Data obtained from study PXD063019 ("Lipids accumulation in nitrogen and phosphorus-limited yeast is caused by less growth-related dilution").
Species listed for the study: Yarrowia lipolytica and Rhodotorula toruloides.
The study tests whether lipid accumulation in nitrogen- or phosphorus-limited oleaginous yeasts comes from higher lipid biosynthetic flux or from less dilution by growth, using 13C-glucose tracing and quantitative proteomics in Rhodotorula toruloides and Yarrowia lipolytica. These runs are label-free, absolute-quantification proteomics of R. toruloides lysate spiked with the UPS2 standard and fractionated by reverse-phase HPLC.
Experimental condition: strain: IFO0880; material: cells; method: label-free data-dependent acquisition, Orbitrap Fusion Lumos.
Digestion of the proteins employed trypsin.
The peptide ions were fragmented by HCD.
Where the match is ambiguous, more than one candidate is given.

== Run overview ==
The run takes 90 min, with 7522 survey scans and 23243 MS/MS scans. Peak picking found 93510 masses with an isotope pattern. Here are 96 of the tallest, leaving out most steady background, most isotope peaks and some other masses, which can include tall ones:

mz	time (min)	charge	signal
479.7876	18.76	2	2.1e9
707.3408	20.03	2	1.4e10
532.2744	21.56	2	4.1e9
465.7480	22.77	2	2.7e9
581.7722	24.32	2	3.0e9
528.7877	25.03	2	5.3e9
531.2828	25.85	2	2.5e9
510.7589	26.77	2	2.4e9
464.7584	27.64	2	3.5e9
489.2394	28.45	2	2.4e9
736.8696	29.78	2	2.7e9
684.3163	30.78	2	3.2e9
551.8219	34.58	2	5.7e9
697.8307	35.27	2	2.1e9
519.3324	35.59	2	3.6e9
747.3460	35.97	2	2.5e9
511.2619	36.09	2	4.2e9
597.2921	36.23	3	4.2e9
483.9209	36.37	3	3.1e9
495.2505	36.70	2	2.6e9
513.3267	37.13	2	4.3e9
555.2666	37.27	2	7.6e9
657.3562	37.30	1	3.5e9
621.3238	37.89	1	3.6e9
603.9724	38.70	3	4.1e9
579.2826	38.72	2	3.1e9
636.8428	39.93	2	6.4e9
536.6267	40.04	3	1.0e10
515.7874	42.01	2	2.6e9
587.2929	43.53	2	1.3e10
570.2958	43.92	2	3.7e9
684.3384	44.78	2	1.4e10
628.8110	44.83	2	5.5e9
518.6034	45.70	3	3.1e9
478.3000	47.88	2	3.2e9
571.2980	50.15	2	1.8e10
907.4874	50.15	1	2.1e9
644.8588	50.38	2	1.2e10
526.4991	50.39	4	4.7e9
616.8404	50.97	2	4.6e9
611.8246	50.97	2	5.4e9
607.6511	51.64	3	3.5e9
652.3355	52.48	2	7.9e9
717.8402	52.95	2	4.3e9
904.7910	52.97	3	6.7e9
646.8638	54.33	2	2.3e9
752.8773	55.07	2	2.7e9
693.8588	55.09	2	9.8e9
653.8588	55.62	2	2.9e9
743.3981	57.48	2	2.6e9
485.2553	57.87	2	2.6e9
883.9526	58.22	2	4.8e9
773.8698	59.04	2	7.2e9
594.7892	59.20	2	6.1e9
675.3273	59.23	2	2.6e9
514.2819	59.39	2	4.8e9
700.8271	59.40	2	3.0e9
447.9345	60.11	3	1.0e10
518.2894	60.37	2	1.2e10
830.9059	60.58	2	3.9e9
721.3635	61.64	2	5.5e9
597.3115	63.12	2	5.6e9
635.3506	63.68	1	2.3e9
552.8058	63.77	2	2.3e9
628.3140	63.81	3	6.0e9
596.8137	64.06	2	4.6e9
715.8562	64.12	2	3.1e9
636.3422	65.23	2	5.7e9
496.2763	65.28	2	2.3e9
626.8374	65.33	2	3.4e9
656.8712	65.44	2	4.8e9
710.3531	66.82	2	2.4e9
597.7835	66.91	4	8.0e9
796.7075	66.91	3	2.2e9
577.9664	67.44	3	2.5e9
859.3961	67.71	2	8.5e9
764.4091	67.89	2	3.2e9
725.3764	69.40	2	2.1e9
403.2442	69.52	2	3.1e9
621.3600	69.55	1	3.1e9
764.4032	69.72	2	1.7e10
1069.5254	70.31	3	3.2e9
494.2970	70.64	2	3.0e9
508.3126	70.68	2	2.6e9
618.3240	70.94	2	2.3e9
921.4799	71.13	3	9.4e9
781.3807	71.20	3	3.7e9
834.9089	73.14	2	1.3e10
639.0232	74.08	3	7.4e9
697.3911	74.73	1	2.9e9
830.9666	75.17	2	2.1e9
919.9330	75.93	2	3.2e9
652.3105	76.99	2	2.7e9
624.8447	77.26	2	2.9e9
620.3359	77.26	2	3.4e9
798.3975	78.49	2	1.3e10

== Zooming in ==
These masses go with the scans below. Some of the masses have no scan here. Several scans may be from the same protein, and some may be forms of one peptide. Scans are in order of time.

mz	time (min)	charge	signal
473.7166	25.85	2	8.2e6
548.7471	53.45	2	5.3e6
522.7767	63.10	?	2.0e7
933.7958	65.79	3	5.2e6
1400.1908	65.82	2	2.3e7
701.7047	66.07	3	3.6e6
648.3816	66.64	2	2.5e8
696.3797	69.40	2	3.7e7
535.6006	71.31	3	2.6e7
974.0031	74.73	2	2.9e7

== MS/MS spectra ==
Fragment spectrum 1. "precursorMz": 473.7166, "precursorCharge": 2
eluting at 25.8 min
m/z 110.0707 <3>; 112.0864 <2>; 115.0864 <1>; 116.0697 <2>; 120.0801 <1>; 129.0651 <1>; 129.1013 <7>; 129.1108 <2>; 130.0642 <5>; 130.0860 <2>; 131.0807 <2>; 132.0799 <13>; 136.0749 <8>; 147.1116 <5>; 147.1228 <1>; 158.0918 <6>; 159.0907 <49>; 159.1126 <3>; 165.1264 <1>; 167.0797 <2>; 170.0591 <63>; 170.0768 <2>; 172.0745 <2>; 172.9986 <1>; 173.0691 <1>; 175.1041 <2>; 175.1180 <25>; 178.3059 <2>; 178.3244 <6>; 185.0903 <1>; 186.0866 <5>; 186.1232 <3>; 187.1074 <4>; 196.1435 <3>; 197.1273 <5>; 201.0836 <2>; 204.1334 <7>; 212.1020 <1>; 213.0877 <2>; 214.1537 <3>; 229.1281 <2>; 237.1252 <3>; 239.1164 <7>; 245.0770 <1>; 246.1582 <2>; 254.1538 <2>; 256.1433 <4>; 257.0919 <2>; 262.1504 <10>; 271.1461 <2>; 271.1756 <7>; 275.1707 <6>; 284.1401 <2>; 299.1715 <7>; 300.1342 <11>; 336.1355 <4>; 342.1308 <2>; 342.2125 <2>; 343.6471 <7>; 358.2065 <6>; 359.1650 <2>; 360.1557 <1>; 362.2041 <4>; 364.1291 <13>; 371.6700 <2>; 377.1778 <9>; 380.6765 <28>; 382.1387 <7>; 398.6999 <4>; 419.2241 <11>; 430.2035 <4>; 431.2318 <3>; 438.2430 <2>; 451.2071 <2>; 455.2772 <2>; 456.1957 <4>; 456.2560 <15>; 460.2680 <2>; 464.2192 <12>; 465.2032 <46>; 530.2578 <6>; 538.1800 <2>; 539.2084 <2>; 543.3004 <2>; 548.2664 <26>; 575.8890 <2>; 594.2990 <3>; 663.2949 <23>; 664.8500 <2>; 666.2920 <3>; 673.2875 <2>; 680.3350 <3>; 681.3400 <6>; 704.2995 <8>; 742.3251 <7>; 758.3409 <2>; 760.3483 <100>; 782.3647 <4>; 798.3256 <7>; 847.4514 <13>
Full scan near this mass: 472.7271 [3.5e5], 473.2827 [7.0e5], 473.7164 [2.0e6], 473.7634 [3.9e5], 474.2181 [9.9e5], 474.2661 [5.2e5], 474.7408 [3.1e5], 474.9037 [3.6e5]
Candidate peptides:
* WPDEGSAGK - firm
Ions assigned:
y8	760.35
imm W	159.09
parent-NH3++	465.20
y8++	380.68
y6	548.27
y7	663.29
y5	419.22
y2	204.13
y1-H2O	129.10
y8-H2O	742.33
y6-H2O	530.26
y3	275.17
y1	147.11
y4	362.20
a2	256.14
y2-NH3	187.11
y2-H2O	186.12
b2	284.14
internal-PDE	342.13
y1-NH3	130.09
internal-PD	213.09
y8-H2O++	371.67
internal-PD-CO	185.09
internal-DE	245.08
internal-AG	129.07

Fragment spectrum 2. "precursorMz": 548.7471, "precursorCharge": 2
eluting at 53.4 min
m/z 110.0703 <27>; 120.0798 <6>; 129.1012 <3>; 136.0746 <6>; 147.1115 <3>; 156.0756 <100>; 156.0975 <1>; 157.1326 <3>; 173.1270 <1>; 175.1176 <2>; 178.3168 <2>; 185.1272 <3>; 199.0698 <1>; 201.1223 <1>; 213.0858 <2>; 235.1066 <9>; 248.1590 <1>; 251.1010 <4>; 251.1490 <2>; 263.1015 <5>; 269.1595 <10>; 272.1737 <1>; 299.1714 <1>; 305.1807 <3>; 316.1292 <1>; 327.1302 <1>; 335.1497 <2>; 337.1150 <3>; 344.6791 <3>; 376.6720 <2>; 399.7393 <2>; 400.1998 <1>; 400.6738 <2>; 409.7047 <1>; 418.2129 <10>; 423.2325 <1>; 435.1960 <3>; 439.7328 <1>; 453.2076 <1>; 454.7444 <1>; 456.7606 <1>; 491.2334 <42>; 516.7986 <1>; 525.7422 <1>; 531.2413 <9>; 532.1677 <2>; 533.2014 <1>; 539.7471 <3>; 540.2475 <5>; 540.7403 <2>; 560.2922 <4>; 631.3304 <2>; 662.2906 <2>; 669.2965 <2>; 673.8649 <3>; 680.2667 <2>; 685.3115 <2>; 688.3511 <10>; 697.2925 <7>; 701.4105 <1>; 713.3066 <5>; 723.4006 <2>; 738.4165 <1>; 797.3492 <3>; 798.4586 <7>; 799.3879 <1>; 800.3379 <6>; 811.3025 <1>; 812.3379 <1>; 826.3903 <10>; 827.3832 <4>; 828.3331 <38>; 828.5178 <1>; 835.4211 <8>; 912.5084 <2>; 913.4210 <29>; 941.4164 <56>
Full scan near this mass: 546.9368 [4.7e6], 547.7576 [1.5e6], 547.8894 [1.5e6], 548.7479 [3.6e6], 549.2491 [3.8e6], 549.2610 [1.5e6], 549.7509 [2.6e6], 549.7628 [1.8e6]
Candidate peptides:
* DYRDFMIH - firm
Ions assigned:
y1	156.08
b7	941.42
y7++	491.23
b6	828.33
a7	913.42
imm H	110.07
y2	269.16
internal-DF-CO	235.11
b5	697.29
a6	800.34
imm F	120.08
imm Y	136.07
internal-DF	263.10
a2	251.10
parent-H2O++	539.75
b3	435.20
y2-H2O	251.15
y5	662.29
a5	669.30
b5-NH3	680.27
y3	400.20
b6-NH3	811.30
y6++	409.70
b4-NH3	533.20

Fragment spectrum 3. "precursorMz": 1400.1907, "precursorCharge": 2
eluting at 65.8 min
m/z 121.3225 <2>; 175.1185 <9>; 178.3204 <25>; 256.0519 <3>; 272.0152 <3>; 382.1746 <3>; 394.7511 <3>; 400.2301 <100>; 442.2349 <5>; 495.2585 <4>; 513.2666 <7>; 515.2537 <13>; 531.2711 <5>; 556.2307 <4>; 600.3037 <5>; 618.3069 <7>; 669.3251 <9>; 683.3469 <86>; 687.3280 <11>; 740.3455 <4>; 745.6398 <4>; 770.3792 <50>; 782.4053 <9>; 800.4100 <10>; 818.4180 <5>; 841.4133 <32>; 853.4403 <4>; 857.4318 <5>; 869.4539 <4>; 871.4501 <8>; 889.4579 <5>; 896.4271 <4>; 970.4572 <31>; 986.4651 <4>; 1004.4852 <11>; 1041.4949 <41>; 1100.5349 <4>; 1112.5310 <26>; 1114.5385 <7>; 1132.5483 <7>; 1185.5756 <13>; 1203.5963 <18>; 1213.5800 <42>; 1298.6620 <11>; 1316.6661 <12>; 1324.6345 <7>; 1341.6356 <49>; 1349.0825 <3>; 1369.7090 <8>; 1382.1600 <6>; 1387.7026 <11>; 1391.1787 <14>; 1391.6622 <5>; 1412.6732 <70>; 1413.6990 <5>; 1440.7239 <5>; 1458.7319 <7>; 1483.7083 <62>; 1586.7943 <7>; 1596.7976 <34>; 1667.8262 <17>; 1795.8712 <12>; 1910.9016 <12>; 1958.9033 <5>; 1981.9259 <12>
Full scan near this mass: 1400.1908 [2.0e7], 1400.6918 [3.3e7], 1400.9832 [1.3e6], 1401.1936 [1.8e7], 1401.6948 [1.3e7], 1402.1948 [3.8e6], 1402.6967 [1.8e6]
Candidate peptides:
* LSSATASSLADQALAAQTAAEASPADPQR - firm
Ions assigned:
y3	400.23
y6	683.35
y14	1412.67
y15	1483.71
y7	770.38
y13	1341.64
y12	1213.58
y10	1041.49
y16	1596.80
y8	841.41
y9	970.46
y11	1112.53
b13	1203.60
y17	1667.83
parent-H2O++	1391.18
y4	515.25
b13-H2O	1185.58
y20	1981.93
y19	1910.90
b14	1316.67
y18	1795.87
b14-H2O	1298.66
b8-H2O	687.33
b11	1004.49
b15	1387.70
b9-H2O	800.41
y1	175.12
b10-H2O	871.45
b15-H2O	1369.71
b12	1132.55
b12-H2O	1114.54
b6-H2O	513.27
b17	1586.79
b7	618.31
b16	1458.73
parent-NH3++	1391.66
b6	531.27
b16-H2O	1440.72
b10	889.46
b7-H2O	600.30
b9	818.42
b5-H2O	442.23
b11-H2O	986.47

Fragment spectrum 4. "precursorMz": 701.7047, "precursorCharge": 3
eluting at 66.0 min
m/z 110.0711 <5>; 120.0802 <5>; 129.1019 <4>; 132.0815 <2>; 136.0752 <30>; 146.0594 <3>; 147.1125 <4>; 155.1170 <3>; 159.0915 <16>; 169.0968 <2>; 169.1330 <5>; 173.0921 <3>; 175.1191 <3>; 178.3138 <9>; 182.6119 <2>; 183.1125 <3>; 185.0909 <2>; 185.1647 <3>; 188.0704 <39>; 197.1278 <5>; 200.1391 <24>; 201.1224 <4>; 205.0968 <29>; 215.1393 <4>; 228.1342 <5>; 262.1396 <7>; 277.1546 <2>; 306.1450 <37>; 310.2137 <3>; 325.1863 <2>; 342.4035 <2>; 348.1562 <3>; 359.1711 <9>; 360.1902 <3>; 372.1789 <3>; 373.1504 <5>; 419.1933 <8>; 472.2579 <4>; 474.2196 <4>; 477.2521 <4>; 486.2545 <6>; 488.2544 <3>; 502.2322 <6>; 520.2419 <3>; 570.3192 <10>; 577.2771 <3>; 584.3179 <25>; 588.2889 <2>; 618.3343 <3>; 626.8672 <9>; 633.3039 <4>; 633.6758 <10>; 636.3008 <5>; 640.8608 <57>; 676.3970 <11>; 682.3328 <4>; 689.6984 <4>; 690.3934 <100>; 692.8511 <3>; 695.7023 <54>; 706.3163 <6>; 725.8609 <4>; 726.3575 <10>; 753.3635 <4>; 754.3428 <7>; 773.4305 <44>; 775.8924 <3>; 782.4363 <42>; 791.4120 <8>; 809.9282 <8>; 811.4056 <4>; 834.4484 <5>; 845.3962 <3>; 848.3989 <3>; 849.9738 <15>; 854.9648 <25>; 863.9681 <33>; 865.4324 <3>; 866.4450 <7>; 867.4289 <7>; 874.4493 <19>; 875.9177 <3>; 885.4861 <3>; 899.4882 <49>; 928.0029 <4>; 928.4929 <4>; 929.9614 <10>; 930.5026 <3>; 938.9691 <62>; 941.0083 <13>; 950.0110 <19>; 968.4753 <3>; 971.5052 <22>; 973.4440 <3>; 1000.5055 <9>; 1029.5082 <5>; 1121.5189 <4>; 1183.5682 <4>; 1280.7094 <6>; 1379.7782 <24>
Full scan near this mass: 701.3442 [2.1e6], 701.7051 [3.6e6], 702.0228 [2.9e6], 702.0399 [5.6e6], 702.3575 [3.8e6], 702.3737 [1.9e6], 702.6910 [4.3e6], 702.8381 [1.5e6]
Candidate peptides:
* RYLATQTHPVIVPSYATW - firm
Ions assigned:
b12++	690.39
b11++	640.86
parent-H2O+++	695.70
b16++	899.49
b14-H2O++	773.43
b14++	782.44
y2	306.15
b15++	863.97
imm Y	136.08
y1	205.10
b15-H2O++	854.96
b10++	584.32
b12	1379.78
b8	971.51
b17++	950.01
imm W	159.09
b17-H2O++	941.01
y3-H2O	359.17
y14-H2O++	791.41
internal-PSYA	419.19
b8++	486.25
b11	1280.71
y6-H2O	706.32
b7	834.45
internal-PV	197.13
internal-PV-CO	169.13
imm H	110.07
b8-H2O++	477.25
internal-PSY	348.16
internal-PVI	310.21
internal-PSYAT	520.24
internal-AT	173.09
internal-PS	185.09
internal-YL	277.15

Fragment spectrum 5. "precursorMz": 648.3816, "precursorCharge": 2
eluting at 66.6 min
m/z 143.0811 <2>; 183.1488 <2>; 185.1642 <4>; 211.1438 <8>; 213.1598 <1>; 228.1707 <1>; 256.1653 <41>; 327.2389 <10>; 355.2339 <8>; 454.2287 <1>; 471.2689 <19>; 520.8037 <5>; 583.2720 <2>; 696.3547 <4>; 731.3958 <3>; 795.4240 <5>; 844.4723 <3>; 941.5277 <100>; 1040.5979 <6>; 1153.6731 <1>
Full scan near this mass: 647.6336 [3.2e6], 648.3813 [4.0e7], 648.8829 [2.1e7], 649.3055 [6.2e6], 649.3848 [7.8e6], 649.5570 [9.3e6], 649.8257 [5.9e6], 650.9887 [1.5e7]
Candidate peptides:
* AALVPLNEELVK - good
Ions assigned:
y8	941.53
b3	256.17
y8++	471.27
a4	327.24
internal-PL	211.14
b4	355.23
y9	1040.60
y9++	520.80
internal-PLNEEL	696.35
internal-LV-CO	185.16
y6	731.40
y7	844.47
b2	143.08
internal-PLNEE	583.27
internal-PL-CO	183.15
y10	1153.67
internal-PLNE	454.23
internal-LV	213.16
a3	228.17

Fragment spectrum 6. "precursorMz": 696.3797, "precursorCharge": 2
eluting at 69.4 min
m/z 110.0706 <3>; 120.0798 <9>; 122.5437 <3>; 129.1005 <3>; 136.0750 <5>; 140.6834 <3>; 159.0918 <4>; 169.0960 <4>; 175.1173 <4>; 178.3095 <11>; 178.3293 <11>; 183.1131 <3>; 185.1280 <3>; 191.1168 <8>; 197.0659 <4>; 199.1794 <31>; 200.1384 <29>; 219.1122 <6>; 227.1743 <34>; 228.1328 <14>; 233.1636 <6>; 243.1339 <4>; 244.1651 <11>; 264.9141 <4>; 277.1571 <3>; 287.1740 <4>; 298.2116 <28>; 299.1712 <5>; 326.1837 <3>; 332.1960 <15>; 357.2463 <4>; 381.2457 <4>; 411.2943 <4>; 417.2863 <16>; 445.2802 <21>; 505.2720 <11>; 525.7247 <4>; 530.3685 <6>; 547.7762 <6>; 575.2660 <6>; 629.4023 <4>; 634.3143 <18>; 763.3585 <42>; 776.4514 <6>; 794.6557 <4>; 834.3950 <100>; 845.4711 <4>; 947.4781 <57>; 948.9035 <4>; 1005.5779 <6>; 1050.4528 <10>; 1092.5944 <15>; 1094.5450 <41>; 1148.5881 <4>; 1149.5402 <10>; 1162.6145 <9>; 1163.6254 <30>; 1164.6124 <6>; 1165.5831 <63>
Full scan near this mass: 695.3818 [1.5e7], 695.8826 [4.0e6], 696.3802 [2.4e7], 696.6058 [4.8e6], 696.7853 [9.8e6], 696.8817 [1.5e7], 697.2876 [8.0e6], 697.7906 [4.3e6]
Candidate peptides:
* LLAFLAEETQTR - firm
Ions assigned:
y7	834.40
y10	1165.58
y8	947.48
y6	763.36
y9	1094.55
b2	227.17
a2	199.18
b3	298.21
b4	445.28
y5	634.31
a4	417.29
internal-LAF	332.20
y4	505.27
imm F	120.08
internal-AF-CO	191.12
internal-AF	219.11
y9++	547.78
y1	175.12
b6	629.40
internal-LA	185.13

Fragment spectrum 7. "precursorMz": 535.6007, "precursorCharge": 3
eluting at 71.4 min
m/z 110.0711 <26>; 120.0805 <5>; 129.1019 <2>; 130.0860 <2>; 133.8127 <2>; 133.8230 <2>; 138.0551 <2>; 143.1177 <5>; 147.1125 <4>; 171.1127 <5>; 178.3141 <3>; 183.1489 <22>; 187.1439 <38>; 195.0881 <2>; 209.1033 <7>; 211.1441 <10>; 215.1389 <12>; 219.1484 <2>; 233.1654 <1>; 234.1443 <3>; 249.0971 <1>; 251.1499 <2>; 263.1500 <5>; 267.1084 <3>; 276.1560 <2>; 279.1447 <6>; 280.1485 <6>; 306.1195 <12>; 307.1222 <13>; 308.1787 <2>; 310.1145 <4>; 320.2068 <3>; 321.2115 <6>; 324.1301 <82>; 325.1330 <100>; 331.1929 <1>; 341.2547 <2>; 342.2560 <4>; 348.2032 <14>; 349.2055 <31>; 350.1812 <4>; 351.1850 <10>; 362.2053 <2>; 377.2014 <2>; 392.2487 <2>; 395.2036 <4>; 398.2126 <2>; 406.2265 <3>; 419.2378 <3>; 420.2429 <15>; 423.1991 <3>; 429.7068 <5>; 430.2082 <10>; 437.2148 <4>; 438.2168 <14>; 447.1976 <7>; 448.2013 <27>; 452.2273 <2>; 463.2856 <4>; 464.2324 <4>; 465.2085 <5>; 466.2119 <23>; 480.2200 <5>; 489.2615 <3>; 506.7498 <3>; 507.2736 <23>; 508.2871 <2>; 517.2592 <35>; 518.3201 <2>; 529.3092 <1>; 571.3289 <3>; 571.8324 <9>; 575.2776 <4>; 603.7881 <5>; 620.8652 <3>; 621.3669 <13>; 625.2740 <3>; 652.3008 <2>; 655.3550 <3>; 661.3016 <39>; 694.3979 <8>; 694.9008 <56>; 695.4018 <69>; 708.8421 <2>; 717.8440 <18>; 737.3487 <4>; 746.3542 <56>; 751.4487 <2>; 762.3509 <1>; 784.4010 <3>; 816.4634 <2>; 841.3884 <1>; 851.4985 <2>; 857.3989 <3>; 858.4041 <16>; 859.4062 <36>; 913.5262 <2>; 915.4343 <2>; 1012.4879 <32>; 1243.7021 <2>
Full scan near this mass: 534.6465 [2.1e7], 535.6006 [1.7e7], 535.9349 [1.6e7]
Candidate peptides:
* LGLN[Deamidated]GHPMEFLGYR - firm
Ions assigned:
y13++	746.35
y11++	661.30
y8	1012.49
imm H	110.07
y12++	717.84
y10++	603.79
b2	171.11
imm F	120.08
a2	143.12
y3	395.20
internal-N[Deamidated]GH	310.11
y13-H2O++	737.35
y9++	575.28
y8++	506.75
y6	784.40
y5	655.36
internal-LN[Deamidated]GH	423.20
y7	915.43
y12-H2O++	708.84
y4	508.29
y11-H2O++	652.30

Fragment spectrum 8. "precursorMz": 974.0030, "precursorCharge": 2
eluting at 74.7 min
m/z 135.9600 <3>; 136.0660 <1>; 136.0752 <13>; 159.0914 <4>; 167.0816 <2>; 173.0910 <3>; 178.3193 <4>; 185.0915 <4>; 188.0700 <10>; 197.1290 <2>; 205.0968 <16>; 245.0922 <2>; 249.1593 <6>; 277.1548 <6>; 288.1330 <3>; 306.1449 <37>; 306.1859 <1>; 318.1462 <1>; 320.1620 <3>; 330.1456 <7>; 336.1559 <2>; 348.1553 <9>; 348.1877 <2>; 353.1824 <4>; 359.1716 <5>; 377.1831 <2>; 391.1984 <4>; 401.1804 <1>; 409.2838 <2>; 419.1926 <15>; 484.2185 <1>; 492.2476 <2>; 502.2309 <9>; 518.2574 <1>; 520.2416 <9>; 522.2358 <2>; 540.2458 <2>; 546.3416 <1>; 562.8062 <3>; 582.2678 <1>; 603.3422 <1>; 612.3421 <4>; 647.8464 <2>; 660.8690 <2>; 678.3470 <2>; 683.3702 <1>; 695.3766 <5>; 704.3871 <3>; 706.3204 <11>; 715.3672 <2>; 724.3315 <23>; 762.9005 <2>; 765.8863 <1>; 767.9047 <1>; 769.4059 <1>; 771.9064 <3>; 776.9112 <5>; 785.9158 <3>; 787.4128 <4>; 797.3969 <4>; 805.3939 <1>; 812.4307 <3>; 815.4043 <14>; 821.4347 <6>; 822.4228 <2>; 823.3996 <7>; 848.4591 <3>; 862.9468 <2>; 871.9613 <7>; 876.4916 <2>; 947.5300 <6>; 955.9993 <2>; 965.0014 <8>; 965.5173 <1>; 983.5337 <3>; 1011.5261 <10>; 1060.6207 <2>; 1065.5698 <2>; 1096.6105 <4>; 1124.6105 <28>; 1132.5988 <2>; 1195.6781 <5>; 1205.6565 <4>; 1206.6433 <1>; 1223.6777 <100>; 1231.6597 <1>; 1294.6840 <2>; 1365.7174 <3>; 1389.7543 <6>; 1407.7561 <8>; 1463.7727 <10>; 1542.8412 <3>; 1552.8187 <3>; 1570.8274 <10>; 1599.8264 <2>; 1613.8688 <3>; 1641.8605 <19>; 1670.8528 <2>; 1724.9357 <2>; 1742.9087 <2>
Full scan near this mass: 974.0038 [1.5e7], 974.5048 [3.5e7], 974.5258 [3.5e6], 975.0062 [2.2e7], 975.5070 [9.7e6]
Relative to scan 4, the neutral mass is about 156.10 Da lighter. Recurring here: that scan's y1 and y2. Moved by the same mass, divided by the ion's charge: that scan's b7 to 678.35 (b6 here), b8 to 815.40 (b7 here), b11 to 1124.61 (b10 here), b11++ to 562.81 (b10++ here), b12 to 1223.68 (b11 here).
Candidate peptides:
* YLATQTHPVIVPSYATW - firm
Ions assigned:
b11	1223.68
y2	306.14
b10	1124.61
y6	724.33
b15	1641.86
y1	205.10
internal-PSYA	419.19
b7	815.40
imm Y	136.08
y6-H2O	706.32
b14	1570.83
b9	1011.53
internal-PSYAT	520.24
internal-PSY	348.16
b13	1407.76
parent-H2O++	965.00
internal-PSY-H2O	330.15
y7	823.40
b16++	871.96
b2	277.15
b15++	821.43
a2	249.16
b13-H2O	1389.75
y3-H2O	359.17
b13-H2O++	695.38
a11	1195.68
b14-H2O++	776.91
a10	1096.61
imm W	159.09
a7	787.41
b11++	612.34
b7-H2O	797.40
b11-H2O	1205.66
internal-PS	185.09
a15	1613.87
a9	983.53
b10++	562.81
b13++	704.39
internal-AT	173.09
b14-H2O	1552.82
b15-H2O++	812.43
a14	1542.84
y2-H2O	288.13
b14++	785.92
internal-YAT	336.16
b16-H2O++	862.95
b16	1742.91
y3	377.18
b12++	660.87
internal-PS-H2O	167.08
b6	678.35
y10	1132.60
y4	540.25
y15	1670.85
internal-PV	197.13
y14	1599.83
y4-H2O	522.24
internal-PVIV	409.28
b3	348.19
b11-H2O++	603.34
internal-YAT-H2O	318.15
b11-NH3	1206.64
y7-H2O	805.39

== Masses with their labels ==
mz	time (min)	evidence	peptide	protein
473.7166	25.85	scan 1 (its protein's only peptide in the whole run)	WPDEGSAGK	V-type proton ATPase subunit a (A0A2T0A6V0) (rests on one peptide)
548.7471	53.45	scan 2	DYRDFMIH	Smarcc1 protein (A0A0K3CFQ6)
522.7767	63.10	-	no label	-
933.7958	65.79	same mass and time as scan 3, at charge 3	LSSATASSLADQALAAQTAAEASPADPQR	Smarcc1 protein (A0A0K3CFQ6)
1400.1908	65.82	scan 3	LSSATASSLADQALAAQTAAEASPADPQR	Smarcc1 protein (A0A0K3CFQ6)
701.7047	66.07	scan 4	RYLATQTHPVIVPSYATW	Smarcc1 protein (A0A0K3CFQ6)
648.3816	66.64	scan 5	AALVPLNEELVK	BY PROTMAP: gi|472583513|gb|EMS21146.1| nuclear export factor [Rhodosporidium toruloides NP11] gi|647396875|emb|CDR39524.1| RHTO0S04e06040g1_1 [Rhodosporidium toruloides] (A0A0K3C7G2)
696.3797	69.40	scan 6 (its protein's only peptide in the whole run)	LLAFLAEETQTR	RHTO0S06e07822g1_1 (A0A061B4H1) (rests on one peptide)
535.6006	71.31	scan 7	LGLN[Deamidated]GHPMEFLGYR	BY PROTMAP: gi|472583513|gb|EMS21146.1| nuclear export factor [Rhodosporidium toruloides NP11] gi|647396875|emb|CDR39524.1| RHTO0S04e06040g1_1 [Rhodosporidium toruloides] (A0A0K3C7G2)
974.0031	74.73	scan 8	YLATQTHPVIVPSYATW	Smarcc1 protein (A0A0K3CFQ6)

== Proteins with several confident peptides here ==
- Scans 2, 3, 4 and 8: 4 peptides of Smarcc1 protein (FGENESH: predicted gene_6.185, A0A0K3CFQ6). These scans cover residues 93-110, 142-149 and 257-285 of its 643 residues.
- Scans 5 and 7: 2 peptides of BY PROTMAP: gi|472583513|gb|EMS21146.1| nuclear export factor [Rhodosporidium toruloides NP11] gi|647396875|emb|CDR39524.1| RHTO0S04e06040g1_1 [Rhodosporidium toruloides] (FGENESH: predicted gene_1.251, A0A0K3C7G2). These scans cover residues 259-272 and 404-415 of its 425 residues.